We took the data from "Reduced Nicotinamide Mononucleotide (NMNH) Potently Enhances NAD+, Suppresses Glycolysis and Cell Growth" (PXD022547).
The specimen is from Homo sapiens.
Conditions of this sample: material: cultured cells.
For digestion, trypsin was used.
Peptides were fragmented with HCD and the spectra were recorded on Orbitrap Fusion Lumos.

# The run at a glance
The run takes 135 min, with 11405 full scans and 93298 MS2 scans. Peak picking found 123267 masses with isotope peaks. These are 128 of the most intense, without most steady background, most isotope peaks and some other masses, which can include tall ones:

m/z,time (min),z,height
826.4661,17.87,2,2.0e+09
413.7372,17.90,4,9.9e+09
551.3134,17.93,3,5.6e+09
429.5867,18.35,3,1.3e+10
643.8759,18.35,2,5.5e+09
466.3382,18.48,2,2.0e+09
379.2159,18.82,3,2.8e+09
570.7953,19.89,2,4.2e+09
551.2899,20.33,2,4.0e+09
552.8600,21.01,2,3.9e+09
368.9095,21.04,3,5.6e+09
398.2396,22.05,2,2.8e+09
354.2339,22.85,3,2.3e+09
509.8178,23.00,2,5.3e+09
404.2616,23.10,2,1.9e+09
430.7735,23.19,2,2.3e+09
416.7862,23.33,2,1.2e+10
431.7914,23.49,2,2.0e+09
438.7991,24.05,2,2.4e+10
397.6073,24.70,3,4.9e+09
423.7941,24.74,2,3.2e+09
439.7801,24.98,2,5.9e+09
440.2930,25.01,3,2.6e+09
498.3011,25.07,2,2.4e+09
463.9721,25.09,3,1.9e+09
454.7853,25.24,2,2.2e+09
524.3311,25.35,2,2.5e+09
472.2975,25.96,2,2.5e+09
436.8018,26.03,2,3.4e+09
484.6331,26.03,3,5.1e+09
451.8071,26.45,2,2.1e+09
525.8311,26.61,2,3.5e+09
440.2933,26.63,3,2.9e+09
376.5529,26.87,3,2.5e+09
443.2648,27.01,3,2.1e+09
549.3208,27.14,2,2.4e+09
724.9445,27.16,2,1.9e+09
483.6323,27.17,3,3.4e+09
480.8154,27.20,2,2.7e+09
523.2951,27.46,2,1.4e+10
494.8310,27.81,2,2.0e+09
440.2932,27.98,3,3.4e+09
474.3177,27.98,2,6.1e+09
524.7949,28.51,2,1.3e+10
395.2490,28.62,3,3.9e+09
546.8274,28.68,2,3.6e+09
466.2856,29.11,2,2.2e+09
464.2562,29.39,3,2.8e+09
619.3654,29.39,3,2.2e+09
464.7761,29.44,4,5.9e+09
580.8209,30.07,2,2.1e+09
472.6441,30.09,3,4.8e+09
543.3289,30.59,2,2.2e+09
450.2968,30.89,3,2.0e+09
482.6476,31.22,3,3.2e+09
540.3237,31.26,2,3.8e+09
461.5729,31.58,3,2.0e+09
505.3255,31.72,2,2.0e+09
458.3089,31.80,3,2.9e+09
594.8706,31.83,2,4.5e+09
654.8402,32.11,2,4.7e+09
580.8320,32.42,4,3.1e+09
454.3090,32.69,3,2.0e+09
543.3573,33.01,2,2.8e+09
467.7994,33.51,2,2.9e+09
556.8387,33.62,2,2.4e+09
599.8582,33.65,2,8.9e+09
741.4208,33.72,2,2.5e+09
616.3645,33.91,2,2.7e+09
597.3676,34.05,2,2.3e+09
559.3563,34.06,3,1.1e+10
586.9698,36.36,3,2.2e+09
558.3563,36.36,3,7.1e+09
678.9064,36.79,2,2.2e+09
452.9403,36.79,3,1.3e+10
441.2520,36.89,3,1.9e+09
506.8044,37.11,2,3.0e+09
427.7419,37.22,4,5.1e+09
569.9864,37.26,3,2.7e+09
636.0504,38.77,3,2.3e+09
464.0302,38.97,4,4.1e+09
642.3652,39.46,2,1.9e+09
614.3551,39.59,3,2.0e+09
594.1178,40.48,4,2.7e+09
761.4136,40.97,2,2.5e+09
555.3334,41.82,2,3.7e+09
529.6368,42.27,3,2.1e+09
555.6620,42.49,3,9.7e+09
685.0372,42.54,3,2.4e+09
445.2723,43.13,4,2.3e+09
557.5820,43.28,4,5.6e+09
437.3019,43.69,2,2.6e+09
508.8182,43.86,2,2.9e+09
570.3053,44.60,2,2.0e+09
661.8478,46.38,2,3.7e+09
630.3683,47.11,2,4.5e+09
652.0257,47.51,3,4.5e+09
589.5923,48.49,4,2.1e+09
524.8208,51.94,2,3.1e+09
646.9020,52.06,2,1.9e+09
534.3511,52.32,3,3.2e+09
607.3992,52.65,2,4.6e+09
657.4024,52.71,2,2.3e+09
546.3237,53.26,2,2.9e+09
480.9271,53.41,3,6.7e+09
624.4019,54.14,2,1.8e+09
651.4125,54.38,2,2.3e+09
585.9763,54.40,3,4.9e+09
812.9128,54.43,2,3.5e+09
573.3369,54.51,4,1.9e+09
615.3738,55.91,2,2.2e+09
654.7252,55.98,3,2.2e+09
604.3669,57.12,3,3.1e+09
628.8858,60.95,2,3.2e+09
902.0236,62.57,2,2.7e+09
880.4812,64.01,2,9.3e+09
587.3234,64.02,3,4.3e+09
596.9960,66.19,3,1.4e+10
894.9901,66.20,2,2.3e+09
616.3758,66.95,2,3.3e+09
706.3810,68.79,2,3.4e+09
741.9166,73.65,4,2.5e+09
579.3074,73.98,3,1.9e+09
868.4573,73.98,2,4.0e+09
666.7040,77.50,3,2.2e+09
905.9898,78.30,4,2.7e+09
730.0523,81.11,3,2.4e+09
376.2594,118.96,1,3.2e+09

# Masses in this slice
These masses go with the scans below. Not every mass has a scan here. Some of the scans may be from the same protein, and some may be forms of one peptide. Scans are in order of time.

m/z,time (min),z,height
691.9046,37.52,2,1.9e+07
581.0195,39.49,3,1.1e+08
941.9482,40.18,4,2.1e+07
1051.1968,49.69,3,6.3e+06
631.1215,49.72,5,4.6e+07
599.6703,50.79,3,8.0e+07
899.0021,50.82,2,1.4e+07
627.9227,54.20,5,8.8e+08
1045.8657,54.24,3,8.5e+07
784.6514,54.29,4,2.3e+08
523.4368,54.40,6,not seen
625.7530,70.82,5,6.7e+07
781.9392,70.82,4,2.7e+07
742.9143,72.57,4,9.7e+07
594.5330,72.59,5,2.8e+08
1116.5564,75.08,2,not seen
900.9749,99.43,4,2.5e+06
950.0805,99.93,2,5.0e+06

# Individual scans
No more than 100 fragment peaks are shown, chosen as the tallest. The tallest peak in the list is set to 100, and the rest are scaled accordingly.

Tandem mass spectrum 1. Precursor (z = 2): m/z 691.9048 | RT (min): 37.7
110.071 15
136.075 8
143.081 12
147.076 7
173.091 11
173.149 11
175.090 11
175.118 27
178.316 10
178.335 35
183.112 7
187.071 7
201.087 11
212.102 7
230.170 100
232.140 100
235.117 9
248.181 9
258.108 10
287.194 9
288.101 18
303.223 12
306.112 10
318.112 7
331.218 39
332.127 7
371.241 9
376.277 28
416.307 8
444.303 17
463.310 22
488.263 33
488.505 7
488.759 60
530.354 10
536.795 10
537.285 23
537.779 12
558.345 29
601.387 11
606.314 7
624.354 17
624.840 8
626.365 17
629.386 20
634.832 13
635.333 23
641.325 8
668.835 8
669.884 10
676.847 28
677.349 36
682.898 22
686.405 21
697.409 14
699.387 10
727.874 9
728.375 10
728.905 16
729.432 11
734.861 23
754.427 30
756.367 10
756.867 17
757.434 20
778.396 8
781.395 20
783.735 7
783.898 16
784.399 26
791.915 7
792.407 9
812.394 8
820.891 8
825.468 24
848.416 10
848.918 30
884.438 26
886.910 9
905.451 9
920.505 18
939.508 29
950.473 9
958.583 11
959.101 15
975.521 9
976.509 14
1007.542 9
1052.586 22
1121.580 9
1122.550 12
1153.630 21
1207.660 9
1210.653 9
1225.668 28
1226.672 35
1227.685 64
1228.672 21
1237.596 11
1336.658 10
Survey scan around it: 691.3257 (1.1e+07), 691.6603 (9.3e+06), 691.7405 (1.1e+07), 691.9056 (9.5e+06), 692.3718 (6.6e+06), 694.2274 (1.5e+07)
ID: [TMT6plex]-TLNAGAYSK[TMT6plex]
Reliability: very strong
Protein: Palmitoyl-protein thioesterase 1 (PPT1, P50897)
Peak assignments:
y1+	376.277
y2+	463.310
y3+	626.365
y4+	697.409
y5+	754.427
y6+	825.468
y7+	939.508
y8+	1052.586
b1+	331.218
b2+	444.303
b3+	558.345
b4+	629.386
b5+	686.405
b6+	757.434
b7+	920.505
b8+	1007.542
a1+	303.223
a2+	416.307
a3+	530.354
a4+	601.387
precursor-H2O++	682.898
Imm-Y	136.075
whole tag	230.170

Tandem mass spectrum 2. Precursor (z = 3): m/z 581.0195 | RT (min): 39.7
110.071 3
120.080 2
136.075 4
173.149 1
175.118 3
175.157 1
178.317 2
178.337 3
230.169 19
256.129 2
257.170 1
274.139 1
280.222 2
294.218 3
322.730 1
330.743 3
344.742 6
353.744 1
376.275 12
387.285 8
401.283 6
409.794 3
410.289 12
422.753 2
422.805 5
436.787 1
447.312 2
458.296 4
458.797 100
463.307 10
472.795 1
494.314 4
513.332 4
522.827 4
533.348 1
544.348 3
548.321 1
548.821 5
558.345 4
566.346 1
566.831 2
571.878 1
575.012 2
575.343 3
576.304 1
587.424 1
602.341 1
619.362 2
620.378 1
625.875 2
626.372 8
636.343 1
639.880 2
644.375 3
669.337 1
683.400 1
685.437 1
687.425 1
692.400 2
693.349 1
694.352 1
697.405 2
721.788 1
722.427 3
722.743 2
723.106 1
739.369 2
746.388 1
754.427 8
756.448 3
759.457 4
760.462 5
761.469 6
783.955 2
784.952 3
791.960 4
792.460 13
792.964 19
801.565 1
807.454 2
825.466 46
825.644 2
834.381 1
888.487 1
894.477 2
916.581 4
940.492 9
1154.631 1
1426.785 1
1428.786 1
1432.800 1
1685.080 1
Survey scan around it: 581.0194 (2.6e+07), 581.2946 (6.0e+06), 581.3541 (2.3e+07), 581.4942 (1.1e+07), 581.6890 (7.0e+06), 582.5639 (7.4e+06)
Compared with scan 1, this peptide measures about 358.24 Da heavier. Shared peaks include that scan's y1+, y2+, y3+, y4+, y5+ and y6+. Moved by the same mass: that scan's b3+ to 916.581 (b4+ here).
ID: [TMT6plex]-K[TMT6plex]TLN[Deamidated]AGAYSK[TMT6plex]
Reliability: very strong
Protein: Palmitoyl-protein thioesterase 1 (PPT1, P50897)
Peak assignments:
y1+	376.275
y2+	463.307
y3+	626.372
y4+	697.405
y5+	754.427
y6+	825.466
y7+	940.492
y9+	1154.631
b1+	587.424
b1++	294.218
b2++	344.742
b3+	801.565
b3++	401.283
b4+	916.581
b4++	458.797
b5++	494.314
b6++	522.827
b7++	558.345
b8++	639.880
b9++	683.400
y6-H2O+	807.454
precursor-H2O+++	575.012
precursor-NH3+++	575.343
Imm-Y	136.075
whole tag	230.169

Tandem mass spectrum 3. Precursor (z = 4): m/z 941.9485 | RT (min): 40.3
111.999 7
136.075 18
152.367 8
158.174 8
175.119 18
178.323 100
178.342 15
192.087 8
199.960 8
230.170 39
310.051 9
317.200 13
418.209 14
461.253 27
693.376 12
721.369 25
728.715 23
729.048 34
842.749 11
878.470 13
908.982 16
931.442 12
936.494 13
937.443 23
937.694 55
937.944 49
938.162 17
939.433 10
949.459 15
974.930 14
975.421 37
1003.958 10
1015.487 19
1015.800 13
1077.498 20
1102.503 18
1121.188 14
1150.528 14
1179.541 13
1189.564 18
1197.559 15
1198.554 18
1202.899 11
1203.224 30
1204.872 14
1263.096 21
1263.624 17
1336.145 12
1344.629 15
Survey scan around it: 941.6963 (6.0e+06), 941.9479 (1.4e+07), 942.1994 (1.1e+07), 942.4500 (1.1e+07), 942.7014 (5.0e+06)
ID: [TMT6plex]-SSGPYGGGGQYFAK[TMT6plex]PRN[Deamidated]QGGYGGSSSSSSYGSGR selected as M+1
Reliability: weak
Could also be: [TMT6plex]-SSGPYGGGGQYFAK[TMT6plex]PRNQ[Deamidated]GGYGGSSSSSSYGSGR selected as M+1 [very weak]
Protein: Heterogeneous nuclear ribonucleoprotein A1 (HNRNPA1, P09651), if the peptide is right
Peak assignments (first sequence):
y1+	175.119
y20++	974.930
b1+	317.200
b3+	461.253
b5+	721.369
b9+	949.459
b10+	1077.498
b17+++	728.715
b9-H2O+	931.442
a5+	693.376
precursor-NH3++++	937.443
Imm-Y	136.075
whole tag	230.170
b17+++ 13C	729.048
precursor-NH3++++ 13C	937.694
precursor-NH3++++ 13C2	937.944

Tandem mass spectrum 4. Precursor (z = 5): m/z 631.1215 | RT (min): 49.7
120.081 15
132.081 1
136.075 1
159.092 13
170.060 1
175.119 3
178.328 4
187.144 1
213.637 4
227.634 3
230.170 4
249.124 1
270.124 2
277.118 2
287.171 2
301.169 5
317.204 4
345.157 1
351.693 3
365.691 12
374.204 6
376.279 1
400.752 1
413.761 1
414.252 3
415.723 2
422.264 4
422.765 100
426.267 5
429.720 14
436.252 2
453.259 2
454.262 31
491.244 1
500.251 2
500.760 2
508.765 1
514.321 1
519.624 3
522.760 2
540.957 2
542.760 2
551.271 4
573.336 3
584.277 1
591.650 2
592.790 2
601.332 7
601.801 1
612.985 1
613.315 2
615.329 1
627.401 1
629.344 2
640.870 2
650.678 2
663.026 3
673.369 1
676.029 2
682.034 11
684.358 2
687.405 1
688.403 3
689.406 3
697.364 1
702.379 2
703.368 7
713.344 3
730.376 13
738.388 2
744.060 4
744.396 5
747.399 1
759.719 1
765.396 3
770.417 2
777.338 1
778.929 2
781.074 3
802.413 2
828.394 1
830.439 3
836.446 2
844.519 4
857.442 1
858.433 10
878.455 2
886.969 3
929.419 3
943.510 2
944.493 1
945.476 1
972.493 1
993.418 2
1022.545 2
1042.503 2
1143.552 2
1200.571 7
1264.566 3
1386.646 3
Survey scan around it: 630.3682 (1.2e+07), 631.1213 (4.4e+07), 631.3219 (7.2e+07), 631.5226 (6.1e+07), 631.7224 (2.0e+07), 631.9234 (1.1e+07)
ID: [TMT6plex]-SHFEQWGTLTDC[Carbamidomethyl]VVM[Oxidation]RDPNTK[TMT6plex]R
Reliability: very strong
Protein: Heterogeneous nuclear ribonucleoprotein A1 (HNRNPA1, P09651) (or a close relative)
Peak assignments:
y1+	175.119
y5+	844.519
y5++	422.765
y11+++	540.957
y13+++	612.985
y14+++	650.678
y15+++	684.358
y16+++	703.368
y17+++	765.396
b1+	317.204
b2+	454.262
b2++	227.634
b3+	601.332
b3++	301.169
b4+	730.376
b4++	365.691
b5+	858.433
b5++	429.720
b6++	522.760
b7++	551.271
b8++	601.801
y5-H2O++	413.761
y5-NH3++	414.252
y11-NH3++	802.413
b2-H2O+	436.252
b7-NH3++	542.760
b8-H2O++	592.790
a2+	426.267
a3+	573.336
a4+	702.379
a5+	830.439
int(FE-CO)	249.124
int(FE)	277.118
int(WGT)	345.157
Imm-F	120.081
Imm-W	159.092
whole tag	230.170
y13+++ 13C	613.315

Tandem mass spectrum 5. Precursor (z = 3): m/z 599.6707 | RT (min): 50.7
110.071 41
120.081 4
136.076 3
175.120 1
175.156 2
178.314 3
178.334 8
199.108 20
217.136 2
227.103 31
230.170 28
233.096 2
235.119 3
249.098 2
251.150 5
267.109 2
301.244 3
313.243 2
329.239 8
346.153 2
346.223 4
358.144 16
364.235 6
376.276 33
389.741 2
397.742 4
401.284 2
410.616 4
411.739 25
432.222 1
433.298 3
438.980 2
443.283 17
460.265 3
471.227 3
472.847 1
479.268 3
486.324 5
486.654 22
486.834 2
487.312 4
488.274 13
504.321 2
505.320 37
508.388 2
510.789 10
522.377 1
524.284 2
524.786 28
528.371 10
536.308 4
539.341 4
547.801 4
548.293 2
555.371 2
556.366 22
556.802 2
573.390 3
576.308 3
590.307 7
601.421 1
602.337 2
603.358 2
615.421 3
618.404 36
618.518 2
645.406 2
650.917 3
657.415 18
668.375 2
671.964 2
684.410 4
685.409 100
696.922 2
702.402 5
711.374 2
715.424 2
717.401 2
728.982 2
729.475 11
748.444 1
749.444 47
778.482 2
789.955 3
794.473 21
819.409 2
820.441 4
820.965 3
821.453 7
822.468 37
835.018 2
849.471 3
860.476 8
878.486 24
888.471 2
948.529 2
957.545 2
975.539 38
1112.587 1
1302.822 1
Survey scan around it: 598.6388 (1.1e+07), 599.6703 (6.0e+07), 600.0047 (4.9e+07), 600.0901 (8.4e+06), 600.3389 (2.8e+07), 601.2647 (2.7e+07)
ID: [TMT6plex]-VNLEHPEMLEK[TMT6plex]
Reliability: very strong
Protein: Glutathione S-transferase kappa 1 (GSTK1, Q9Y2Q3)
Peak assignments:
y1+	376.276
y2+	505.320
y3+	618.404
y4+	749.444
y5+	878.486
y6+	975.539
y6++	488.274
y7++	556.802
b1+	329.239
b2+	443.283
b3+	556.366
b4+	685.409
b5+	822.468
b5++	411.739
b6++	460.265
b7++	524.786
b8++	590.307
b10++	711.374
y2-H2O+	487.312
y5-H2O+	860.476
y6-H2O++	479.268
y7-H2O++	547.801
y7-NH3++	548.293
b3-NH3+	539.341
a1+	301.244
a3+	528.371
a4+	657.415
a5+	794.473
int(PE-CO)	199.108
int(PE)	227.103
int(HP)	235.119
int(EH-H2O)	249.098
int(EH)	267.109
int(PEM)	358.144
int(PEML)	471.227
Imm-H	110.071
whole tag	230.170

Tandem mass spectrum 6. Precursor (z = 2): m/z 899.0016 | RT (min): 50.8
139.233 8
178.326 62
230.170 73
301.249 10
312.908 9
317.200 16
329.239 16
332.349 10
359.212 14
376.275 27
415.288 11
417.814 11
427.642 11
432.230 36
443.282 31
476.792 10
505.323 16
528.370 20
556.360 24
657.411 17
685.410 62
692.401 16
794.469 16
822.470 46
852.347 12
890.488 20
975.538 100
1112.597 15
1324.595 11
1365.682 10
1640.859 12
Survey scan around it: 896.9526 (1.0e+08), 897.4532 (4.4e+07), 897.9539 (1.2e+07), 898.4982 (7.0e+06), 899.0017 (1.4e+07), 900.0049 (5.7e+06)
Same neutral mass as scan 5, at another charge and at about the same time. Recurring here: that scan's b1+, b2+, b3+, b4+, b5+, y1+, y2+ and y6+.
ID: [TMT6plex]-VNLEHPEMLEK[TMT6plex]
Reliability: very strong
Protein: Glutathione S-transferase kappa 1 (GSTK1, Q9Y2Q3)
Peak assignments:
y1+	376.275
y2+	505.323
y6+	975.538
y7+	1112.597
b1+	329.239
b2+	443.282
b3+	556.360
b4+	685.410
b5+	822.470
a1+	301.249
a2+	415.288
a3+	528.370
a4+	657.411
a5+	794.469
precursor-NH3++	890.488
whole tag	230.170

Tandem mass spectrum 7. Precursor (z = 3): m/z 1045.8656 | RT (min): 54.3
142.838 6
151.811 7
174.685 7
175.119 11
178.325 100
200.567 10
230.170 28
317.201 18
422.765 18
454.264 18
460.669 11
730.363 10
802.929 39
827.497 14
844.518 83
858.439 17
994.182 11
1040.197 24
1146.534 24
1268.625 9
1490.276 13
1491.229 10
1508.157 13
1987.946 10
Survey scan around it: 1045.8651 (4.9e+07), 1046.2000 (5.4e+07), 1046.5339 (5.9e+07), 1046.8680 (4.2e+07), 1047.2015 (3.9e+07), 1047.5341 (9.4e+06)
Compared with scan 4, this peptide measures about 16.00 Da lighter. The peaks in common include that scan's b1+, b2+, b4+, b5+, y1+, y5+ and y5++.
ID: [TMT6plex]-SHFEQWGTLTDC[Carbamidomethyl]VVMRDPNTK[TMT6plex]R
Reliability: strong
Protein: Heterogeneous nuclear ribonucleoprotein A1 (HNRNPA1, P09651) (or a close relative)
Peak assignments:
y1+	175.119
y5+	844.518
y5++	422.765
y11++	802.929
b1+	317.201
b2+	454.264
b4+	730.363
b5+	858.439
b17++	1146.534
y5-NH3+	827.497
precursor-NH3+++	1040.197
whole tag	230.170

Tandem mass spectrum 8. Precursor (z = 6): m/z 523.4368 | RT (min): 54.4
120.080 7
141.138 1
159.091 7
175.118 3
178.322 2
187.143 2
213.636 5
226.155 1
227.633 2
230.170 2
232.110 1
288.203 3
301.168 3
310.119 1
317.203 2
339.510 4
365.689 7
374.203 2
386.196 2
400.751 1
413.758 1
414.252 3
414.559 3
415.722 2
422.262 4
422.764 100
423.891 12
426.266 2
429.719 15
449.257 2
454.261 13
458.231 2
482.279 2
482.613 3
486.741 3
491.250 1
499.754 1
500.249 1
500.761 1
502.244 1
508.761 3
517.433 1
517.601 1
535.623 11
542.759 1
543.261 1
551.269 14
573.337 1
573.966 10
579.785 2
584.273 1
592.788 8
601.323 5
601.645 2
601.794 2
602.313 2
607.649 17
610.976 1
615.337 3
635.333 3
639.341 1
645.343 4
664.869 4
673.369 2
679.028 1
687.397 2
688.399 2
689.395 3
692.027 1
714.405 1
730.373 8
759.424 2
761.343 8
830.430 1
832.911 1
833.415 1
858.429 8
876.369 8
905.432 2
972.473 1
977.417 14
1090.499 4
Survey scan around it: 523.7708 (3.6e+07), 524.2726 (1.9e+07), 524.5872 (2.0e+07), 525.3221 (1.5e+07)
Same neutral mass as scan 7, in a different charge state and at about the same time. The peaks in common include scan 7's b1+, b2+, b4+, b5+, y1+ and y5++.
ID: [TMT6plex]-SHFEQWGTLTDC[Carbamidomethyl]VVMRDPNTK[TMT6plex]R
Reliability: very strong
Protein: Heterogeneous nuclear ribonucleoprotein A1 (HNRNPA1, P09651) (or a close relative)
Peak assignments:
y1+	175.118
y5++	422.764
y9+++	449.257
y10+++	482.279
y11+++	535.623
y12+++	573.966
y13+++	607.649
y14+++	645.343
y15+++	679.028
b1+	317.203
b2+	454.261
b2++	227.633
b3+	601.323
b3++	301.168
b4+	730.373
b4++	365.689
b5+	858.429
b5++	429.719
b7++	551.269
b8++	601.794
y5-H2O++	413.758
y5-NH3++	414.252
y8-NH3++	615.337
y9-NH3++	664.869
y10-NH3++	714.405
b7-NH3++	542.759
b8-H2O++	592.788
a2+	426.266
a3+	573.337
a5+	830.430
int(VMRD)	502.244
Imm-F	120.080
Imm-W	159.091
whole tag	230.170
y10+++ 13C	482.613
b7-NH3++ 13C	543.261

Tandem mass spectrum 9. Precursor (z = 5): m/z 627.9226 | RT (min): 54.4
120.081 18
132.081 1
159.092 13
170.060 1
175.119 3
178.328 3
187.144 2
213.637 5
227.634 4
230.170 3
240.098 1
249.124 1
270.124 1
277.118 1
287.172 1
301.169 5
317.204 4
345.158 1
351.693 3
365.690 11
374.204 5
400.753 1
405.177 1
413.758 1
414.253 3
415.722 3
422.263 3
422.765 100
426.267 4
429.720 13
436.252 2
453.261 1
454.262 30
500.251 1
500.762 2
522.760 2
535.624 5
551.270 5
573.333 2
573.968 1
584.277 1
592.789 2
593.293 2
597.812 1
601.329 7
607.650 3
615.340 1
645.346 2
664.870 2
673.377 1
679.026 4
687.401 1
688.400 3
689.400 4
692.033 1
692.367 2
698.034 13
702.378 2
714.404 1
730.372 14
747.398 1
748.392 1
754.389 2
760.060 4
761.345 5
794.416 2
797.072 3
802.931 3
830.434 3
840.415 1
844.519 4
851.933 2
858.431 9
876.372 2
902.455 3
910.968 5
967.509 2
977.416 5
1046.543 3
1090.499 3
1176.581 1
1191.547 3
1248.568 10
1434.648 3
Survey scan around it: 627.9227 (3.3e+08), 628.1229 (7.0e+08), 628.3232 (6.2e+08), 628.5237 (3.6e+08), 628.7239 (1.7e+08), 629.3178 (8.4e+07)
Same neutral mass as scan 8, at another charge and at about the same time. Recurring here: that scan's b7++, y1+, y5++, y11+++, y12+++, y13+++, y14+++ and y15+++.
ID: [TMT6plex]-SHFEQWGTLTDC[Carbamidomethyl]VVMRDPNTK[TMT6plex]R
Reliability: very strong
Protein: Heterogeneous nuclear ribonucleoprotein A1 (HNRNPA1, P09651) (or a close relative)
Peak assignments:
y1+	175.119
y5+	844.519
y5++	422.765
y9++	673.377
y11++	802.931
y11+++	535.624
y12+++	573.968
y13++	910.968
y13+++	607.650
y14++	967.509
y14+++	645.346
y15+++	679.026
y16++	1046.543
y16+++	698.034
y17+++	760.060
b1+	317.204
b2+	454.262
b2++	227.634
b3+	601.329
b3++	301.169
b4+	730.372
b4++	365.690
b5+	858.431
b5++	429.720
b6++	522.760
b7++	551.270
y5-H2O++	413.758
y5-NH3++	414.253
y8-NH3++	615.340
y9-NH3++	664.870
y10-NH3++	714.404
y11-NH3++	794.416
y12-NH3++	851.933
y13-NH3++	902.455
b2-H2O+	436.252
b5-H2O+	840.415
b8-H2O++	592.789
a2+	426.267
a3+	573.333
a4+	702.378
a5+	830.434
int(FE-CO)	249.124
int(FE)	277.118
int(WGT)	345.158
int(FEQ)	405.177
Imm-F	120.081
Imm-W	159.092
whole tag	230.170
b8-H2O++ 13C	593.293

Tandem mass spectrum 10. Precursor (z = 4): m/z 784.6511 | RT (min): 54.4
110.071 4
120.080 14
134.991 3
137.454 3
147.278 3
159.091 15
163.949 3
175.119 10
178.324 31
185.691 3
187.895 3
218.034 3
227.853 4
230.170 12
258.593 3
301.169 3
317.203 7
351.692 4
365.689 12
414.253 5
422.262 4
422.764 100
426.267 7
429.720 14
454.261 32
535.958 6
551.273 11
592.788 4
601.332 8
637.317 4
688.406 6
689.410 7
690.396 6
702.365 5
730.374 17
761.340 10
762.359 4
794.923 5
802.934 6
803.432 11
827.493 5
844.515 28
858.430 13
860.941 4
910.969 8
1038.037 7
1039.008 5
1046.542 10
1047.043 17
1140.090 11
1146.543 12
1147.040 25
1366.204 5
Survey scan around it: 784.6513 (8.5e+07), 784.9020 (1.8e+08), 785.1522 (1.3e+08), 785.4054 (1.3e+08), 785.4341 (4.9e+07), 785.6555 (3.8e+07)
The same neutral mass as scan 7, at another charge and at about the same time. Shared peaks include scan 7's b2+, b4+, b5+, b17++, y1+, y5+, y5++ and y11++.
ID: [TMT6plex]-SHFEQWGTLTDC[Carbamidomethyl]VVMRDPNTK[TMT6plex]R
Reliability: very strong
Protein: Heterogeneous nuclear ribonucleoprotein A1 (HNRNPA1, P09651) (or a close relative)
Peak assignments:
y1+	175.119
y5+	844.515
y5++	422.764
y11++	802.934
y13++	910.969
y16++	1046.542
b1+	317.203
b2+	454.261
b3+	601.332
b3++	301.169
b4+	730.374
b4++	365.689
b5+	858.430
b5++	429.720
b7++	551.273
b17++	1146.543
y5-NH3+	827.493
y5-NH3++	414.253
y16-NH3++	1038.037
b8-H2O++	592.788
a2+	426.267
Imm-H	110.071
Imm-F	120.080
Imm-W	159.091
whole tag	230.170
y11++ 13C	803.432
y16++ 13C	1047.043
b17++ 13C	1147.040

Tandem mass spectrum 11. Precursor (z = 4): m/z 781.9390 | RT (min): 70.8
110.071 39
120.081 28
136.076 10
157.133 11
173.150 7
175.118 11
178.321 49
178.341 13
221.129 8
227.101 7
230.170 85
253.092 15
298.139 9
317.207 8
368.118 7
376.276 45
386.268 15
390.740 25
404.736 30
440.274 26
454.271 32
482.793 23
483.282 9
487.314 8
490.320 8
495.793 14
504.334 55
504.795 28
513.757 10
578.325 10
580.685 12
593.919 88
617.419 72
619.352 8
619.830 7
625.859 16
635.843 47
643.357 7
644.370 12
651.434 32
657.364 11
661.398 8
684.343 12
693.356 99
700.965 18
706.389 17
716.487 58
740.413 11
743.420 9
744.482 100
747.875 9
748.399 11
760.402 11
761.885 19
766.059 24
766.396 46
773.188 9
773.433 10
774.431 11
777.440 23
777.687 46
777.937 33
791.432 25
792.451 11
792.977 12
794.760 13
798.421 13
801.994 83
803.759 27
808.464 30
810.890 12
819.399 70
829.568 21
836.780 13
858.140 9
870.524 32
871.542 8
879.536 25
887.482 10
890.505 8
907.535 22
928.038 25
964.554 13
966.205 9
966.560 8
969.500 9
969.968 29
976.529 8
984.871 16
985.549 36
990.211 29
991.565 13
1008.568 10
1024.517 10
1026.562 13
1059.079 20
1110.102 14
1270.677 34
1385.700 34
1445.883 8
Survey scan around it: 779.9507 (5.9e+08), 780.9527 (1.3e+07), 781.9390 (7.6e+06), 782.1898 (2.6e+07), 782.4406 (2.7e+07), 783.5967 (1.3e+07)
ID: [TMT6plex]-RGFAFVTFDDHDSVDK[TMT6plex]IVIQK[TMT6plex]
Reliability: very strong
Protein: Heterogeneous nuclear ribonucleoprotein A1 (HNRNPA1, P09651) (or a close relative)
Peak assignments:
y1+	376.276
y2+	504.334
y3+	617.419
y4+	716.487
y5+	829.568
y6++	593.919
y7++	651.434
y8++	700.965
y9++	744.482
y10++	801.994
y11++	870.524
y11+++	580.685
y12++	928.038
y13++	985.549
y13+++	657.364
y14++	1059.079
y14+++	706.389
b1+	386.268
b4+	661.398
b5+	808.464
b5++	404.736
b6+	907.535
b6++	454.271
b7++	504.795
b8++	578.325
b9+	1270.677
b9++	635.843
b10+	1385.700
b10++	693.356
b11++	761.885
b12++	819.399
b15++	969.968
b16+++	766.059
b17+++	803.759
b18+++	836.780
b4-NH3+	644.370
b5-NH3+	791.432
b6-NH3+	890.505
b7-NH3+	991.565
b7-H2O++	495.793
b12-NH3++	810.890
a6+	879.536
precursor-H2O++++	777.440
precursor-NH3++++	777.687
int(DH)	253.092
int(DDH)	368.118
Imm-H	110.071
Imm-F	120.081
whole tag	230.170
b16+++ 13C	766.396
precursor-NH3++++ 13C	777.937

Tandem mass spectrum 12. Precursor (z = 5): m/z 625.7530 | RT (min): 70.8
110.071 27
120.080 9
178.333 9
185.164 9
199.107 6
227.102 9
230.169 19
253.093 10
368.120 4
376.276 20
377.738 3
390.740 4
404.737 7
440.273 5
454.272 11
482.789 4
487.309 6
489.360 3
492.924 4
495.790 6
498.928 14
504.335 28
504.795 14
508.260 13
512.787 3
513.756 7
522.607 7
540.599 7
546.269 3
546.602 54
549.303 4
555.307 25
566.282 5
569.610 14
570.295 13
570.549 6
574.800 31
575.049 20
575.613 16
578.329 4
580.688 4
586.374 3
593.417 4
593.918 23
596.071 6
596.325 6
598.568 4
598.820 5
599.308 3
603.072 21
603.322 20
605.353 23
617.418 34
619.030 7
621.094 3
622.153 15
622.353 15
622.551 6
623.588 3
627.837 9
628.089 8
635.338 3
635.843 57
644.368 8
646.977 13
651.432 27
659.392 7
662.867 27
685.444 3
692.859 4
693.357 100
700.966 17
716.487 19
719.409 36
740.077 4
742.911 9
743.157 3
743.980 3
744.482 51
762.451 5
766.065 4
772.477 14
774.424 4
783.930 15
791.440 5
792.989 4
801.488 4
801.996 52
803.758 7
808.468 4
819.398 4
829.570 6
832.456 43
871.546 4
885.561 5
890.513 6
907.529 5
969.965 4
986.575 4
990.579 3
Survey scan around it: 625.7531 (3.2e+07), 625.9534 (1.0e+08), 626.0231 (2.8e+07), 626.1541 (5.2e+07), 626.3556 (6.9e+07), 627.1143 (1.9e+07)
Same neutral mass as scan 11, at another charge and at about the same time. The peaks in common include scan 11's y4+, y5+, y6++, y7++, y8++, y9++, y10++ and y11+++.
ID: [TMT6plex]-RGFAFVTFDDHDSVDK[TMT6plex]IVIQK[TMT6plex]
Reliability: very strong
Protein: Heterogeneous nuclear ribonucleoprotein A1 (HNRNPA1, P09651) (or a close relative)
Peak assignments:
y1+	376.276
y2+	504.335
y3+	617.418
y4+	716.487
y5+	829.570
y6++	593.918
y7++	651.432
y8++	700.966
y9++	744.482
y10++	801.996
y11+++	580.688
y12+++	619.030
y15+++	740.077
b5+	808.468
b5++	404.737
b6+	907.529
b6++	454.272
b7++	504.795
b8++	578.329
b9++	635.843
b10++	693.357
b11+++	508.260
b12++	819.398
b12+++	546.602
b13+++	575.613
b15++	969.965
b15+++	646.977
b16+++	766.065
b17+++	803.758
y2-NH3+	487.309
y10-H2O++	792.989
b4-NH3+	644.368
b5-NH3+	791.440
b6-NH3+	890.513
b7-H2O+	990.579
b7-H2O++	495.790
precursor-H2O^5	622.153
precursor-NH3^5	622.353
int(DH)	253.093
int(DDH)	368.120
int(DK[TMT6plex]I)	586.374
int(SVDK[TMT6plex])	659.392
int(VDK[TMT6plex]I)	685.444
Imm-H	110.071
Imm-F	120.080
whole tag	230.169
precursor-NH3^5 13C	622.551

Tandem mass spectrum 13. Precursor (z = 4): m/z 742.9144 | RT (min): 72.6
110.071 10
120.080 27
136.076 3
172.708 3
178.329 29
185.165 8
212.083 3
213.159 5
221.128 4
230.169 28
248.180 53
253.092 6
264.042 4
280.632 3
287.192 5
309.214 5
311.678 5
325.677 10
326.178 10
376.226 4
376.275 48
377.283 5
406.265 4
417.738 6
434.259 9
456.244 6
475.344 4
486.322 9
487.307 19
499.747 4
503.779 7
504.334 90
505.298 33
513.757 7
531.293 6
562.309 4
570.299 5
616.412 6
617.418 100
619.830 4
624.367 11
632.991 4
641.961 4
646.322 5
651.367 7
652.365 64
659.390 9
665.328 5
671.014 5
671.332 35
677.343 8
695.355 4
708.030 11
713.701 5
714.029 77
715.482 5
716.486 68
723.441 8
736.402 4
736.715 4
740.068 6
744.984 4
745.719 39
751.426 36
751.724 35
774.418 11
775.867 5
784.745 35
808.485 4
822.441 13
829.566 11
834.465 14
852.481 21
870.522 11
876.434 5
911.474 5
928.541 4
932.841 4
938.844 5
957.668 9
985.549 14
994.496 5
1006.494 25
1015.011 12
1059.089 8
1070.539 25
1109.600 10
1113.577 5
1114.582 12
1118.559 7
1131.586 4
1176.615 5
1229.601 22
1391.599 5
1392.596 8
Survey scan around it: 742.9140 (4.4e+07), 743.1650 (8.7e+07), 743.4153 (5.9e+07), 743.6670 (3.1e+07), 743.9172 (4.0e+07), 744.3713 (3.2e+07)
Against scan 11, this peptide measures about 156.10 Da lighter. The peaks in common include scan 11's y1+, y2+, y3+, y4+, y5+, y11++, y13++ and y14++. Moved by the same mass: scan 11's b4+ to 505.298 (b3+ here), b5+ to 652.365 (b4+ here), b6+ to 751.426 (b5+ here), b9+ to 1114.582 (b8+ here), b10+ to 1229.601 (b9+ here).
ID: [TMT6plex]-GFAFVTFDDHDSVDK[TMT6plex]IVIQK[TMT6plex]
Reliability: very strong
Protein: Heterogeneous nuclear ribonucleoprotein A1 (HNRNPA1, P09651) (or a close relative)
Peak assignments:
y1+	376.275
y2+	504.334
y3+	617.418
y3++	309.214
y4+	716.486
y5+	829.566
y11++	870.522
y13++	985.549
y14++	1059.089
y15++	1109.600
y15+++	740.068
b1+	287.192
b2+	434.259
b3+	505.298
b4+	652.365
b5+	751.426
b6+	852.481
b8+	1114.582
b9+	1229.601
b15++	1070.539
b15+++	714.029
b16+++	751.724
b17++	1176.615
b17+++	784.745
b18+++	822.441
y2-H2O+	486.322
y2-NH3+	487.307
b6-H2O+	834.465
b16-NH3++	1118.559
a2+	406.265
a4+	624.367
a5+	723.441
int(IV-CO)	185.165
int(IV)	213.159
int(DH)	253.092
int(SVDK[TMT6plex])	659.390
Imm-H	110.071
Imm-F	120.080
whole tag	230.169

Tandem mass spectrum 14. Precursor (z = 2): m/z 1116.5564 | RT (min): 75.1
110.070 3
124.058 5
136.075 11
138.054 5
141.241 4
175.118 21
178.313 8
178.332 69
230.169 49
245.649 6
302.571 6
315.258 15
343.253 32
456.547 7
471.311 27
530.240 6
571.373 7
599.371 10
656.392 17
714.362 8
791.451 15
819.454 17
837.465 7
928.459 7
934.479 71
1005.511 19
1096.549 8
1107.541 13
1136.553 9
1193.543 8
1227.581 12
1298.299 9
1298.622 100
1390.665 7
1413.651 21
ID: [TMT6plex]-LQQGYN[Deamidated]AMGFSQGGQFLR
Reliability: very strong
Protein: Palmitoyl-protein thioesterase 1 (PPT1, P50897)
Peak assignments:
y1+	175.118
y10+	1096.549
y11+	1227.581
y12+	1298.622
y13+	1413.651
b1+	343.253
b2+	471.311
b3+	599.371
b4+	656.392
b5+	819.454
b6+	934.479
b7+	1005.511
b8+	1136.553
a1+	315.258
a3+	571.373
precursor-H2O++	1107.541
Imm-Y	136.075
whole tag	230.169

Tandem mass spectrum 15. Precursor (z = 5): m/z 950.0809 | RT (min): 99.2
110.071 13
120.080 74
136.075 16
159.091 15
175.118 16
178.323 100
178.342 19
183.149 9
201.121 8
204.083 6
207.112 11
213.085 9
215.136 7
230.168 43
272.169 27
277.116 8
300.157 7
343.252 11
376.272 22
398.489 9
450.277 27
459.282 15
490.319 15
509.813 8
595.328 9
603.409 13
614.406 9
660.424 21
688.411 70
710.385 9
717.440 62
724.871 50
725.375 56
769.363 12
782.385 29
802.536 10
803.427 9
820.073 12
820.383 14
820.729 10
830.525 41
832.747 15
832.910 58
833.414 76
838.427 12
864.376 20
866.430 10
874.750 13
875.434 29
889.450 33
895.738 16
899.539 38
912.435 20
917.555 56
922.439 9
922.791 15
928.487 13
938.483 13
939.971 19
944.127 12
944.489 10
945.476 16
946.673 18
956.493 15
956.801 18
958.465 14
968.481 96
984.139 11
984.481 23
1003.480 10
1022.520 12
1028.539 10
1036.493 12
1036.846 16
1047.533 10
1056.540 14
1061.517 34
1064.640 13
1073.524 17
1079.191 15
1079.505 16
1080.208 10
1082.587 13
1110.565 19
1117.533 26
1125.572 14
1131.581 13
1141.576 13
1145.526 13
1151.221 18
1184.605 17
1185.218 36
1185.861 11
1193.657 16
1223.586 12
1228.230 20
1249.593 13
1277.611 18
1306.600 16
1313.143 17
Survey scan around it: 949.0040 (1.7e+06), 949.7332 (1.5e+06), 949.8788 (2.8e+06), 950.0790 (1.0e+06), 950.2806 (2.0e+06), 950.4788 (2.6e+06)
ID: [TMT6plex]-LFIGGLSFETTDESLRSHFEQWGTLTDC[Carbamidomethyl]VVMRDPNTK[TMT6plex] selected as M+1
Reliability: strong
Protein: Heterogeneous nuclear ribonucleoprotein A1 (HNRNPA1, P09651) (or a close relative)
Peak assignments:
y1+	376.272
y4+	688.411
y5+	803.427
y8++	595.328
y10++	724.871
y11++	782.385
y12++	832.910
y13++	889.450
y14++	939.971
y15++	968.481
y16++	1061.517
y17++	1125.572
y25+++	1079.191
y26+++	1117.533
y27+++	1151.221
b1+	343.252
b2+	490.319
b3+	603.409
b4+	660.424
b5+	717.440
b6+	830.525
b7+	917.555
b8+	1064.640
b9+	1193.657
b18++	1110.565
b20+++	832.747
b21+++	875.434
b7-H2O+	899.539
a6+	802.536
int(LS)	201.121
int(DP)	213.085
int(TL)	215.136
int(FE)	277.116
Imm-H	110.071
Imm-F	120.080
Imm-W	159.091
whole tag	230.168
y10++ 13C	725.375
y12++ 13C	833.414

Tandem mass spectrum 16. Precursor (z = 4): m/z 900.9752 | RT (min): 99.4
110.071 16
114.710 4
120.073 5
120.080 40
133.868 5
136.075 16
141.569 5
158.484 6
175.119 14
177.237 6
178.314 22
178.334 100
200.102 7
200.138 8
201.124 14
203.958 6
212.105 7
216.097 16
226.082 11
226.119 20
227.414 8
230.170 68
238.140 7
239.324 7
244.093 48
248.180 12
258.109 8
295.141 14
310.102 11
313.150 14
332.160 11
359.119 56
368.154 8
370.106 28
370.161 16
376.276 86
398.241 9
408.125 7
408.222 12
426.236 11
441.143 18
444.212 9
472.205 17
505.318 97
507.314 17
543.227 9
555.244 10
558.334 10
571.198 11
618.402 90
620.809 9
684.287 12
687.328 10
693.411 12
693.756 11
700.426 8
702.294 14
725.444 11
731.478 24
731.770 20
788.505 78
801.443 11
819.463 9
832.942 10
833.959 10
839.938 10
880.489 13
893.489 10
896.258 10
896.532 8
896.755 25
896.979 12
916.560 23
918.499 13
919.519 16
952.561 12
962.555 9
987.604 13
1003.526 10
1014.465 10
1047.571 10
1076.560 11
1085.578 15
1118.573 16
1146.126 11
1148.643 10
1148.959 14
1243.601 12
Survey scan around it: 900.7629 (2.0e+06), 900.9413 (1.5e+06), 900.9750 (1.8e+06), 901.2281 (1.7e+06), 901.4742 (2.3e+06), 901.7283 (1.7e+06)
ID: NEDITEPQSILAAAEK[TMT6plex]AGMSAEQAQGLLEK[TMT6plex]
Reliability: strong
Protein: Glutathione S-transferase kappa 1 (GSTK1, Q9Y2Q3)
Peak assignments:
y1+	376.276
y2+	505.318
y3+	618.402
y5+	788.505
y6+	916.560
y7+	987.604
y8++	558.334
b2+	244.093
b3+	359.119
b4+	472.205
b6+	702.294
b2-H2O+	226.082
b5-H2O+	555.244
b6-H2O+	684.287
a2+	216.097
a4+	444.212
int(PQS-H2O)	295.141
int(PQS)	313.150
int(PQSI)	426.236
whole tag	230.170

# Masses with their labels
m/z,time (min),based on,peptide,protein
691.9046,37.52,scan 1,[TMT6plex]-TLNAGAYSK[TMT6plex],PPT1
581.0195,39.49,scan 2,[TMT6plex]-K[TMT6plex]TLN[Deamidated]AGAYSK[TMT6plex],PPT1
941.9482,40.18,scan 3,[TMT6plex]-SSGPYGGGGQYFAK[TMT6plex]PRN[Deamidated]QGGYGGSSSSSSYGSGR selected as M+1 (only a guess),"HNRNPA1, if the peptide is right"
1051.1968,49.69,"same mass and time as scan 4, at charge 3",[TMT6plex]-SHFEQWGTLTDC[Carbamidomethyl]VVM[Oxidation]RDPNTK[TMT6plex]R,HNRNPA1 (or a close relative)
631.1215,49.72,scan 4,[TMT6plex]-SHFEQWGTLTDC[Carbamidomethyl]VVM[Oxidation]RDPNTK[TMT6plex]R,HNRNPA1 (or a close relative)
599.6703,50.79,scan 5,[TMT6plex]-VNLEHPEMLEK[TMT6plex],GSTK1
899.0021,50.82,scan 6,[TMT6plex]-VNLEHPEMLEK[TMT6plex],GSTK1
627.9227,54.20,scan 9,[TMT6plex]-SHFEQWGTLTDC[Carbamidomethyl]VVMRDPNTK[TMT6plex]R,HNRNPA1 (or a close relative)
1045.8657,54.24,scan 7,[TMT6plex]-SHFEQWGTLTDC[Carbamidomethyl]VVMRDPNTK[TMT6plex]R,HNRNPA1 (or a close relative)
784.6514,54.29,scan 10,[TMT6plex]-SHFEQWGTLTDC[Carbamidomethyl]VVMRDPNTK[TMT6plex]R,HNRNPA1 (or a close relative)
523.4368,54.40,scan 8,[TMT6plex]-SHFEQWGTLTDC[Carbamidomethyl]VVMRDPNTK[TMT6plex]R,HNRNPA1 (or a close relative)
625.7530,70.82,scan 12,[TMT6plex]-RGFAFVTFDDHDSVDK[TMT6plex]IVIQK[TMT6plex],HNRNPA1 (or a close relative)
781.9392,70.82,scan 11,[TMT6plex]-RGFAFVTFDDHDSVDK[TMT6plex]IVIQK[TMT6plex],HNRNPA1 (or a close relative)
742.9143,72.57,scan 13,[TMT6plex]-GFAFVTFDDHDSVDK[TMT6plex]IVIQK[TMT6plex],HNRNPA1 (or a close relative)
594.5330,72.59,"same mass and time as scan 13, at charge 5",[TMT6plex]-GFAFVTFDDHDSVDK[TMT6plex]IVIQK[TMT6plex],HNRNPA1 (or a close relative)
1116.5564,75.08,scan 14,[TMT6plex]-LQQGYN[Deamidated]AMGFSQGGQFLR,PPT1
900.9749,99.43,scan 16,NEDITEPQSILAAAEK[TMT6plex]AGMSAEQAQGLLEK[TMT6plex],GSTK1
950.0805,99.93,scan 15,[TMT6plex]-LFIGGLSFETTDESLRSHFEQWGTLTDC[Carbamidomethyl]VVMRDPNTK[TMT6plex] selected as M+1,HNRNPA1 (or a close relative)

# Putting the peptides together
- Scans 1, 2 and 14: 3 peptides of Palmitoyl-protein thioesterase 1 (PPT1, P50897). These scans cover residues 105-122 and 165-174 of its 306 residues.
- Scans 4, 7, 8, 9, 10, 11, 12, 13 and 15: 4 peptides of Heterogeneous nuclear ribonucleoprotein A1 (HNRNPA1, P09651). These scans cover residues 16-53 and 146-166 of its 372 residues. Each could also come from a close relative. Scan 3 may belong here too.
- Scans 5, 6 and 16: 2 peptides of Glutathione S-transferase kappa 1 (GSTK1, Q9Y2Q3). These scans cover residues 106-116 and 129-158 of its 226 residues.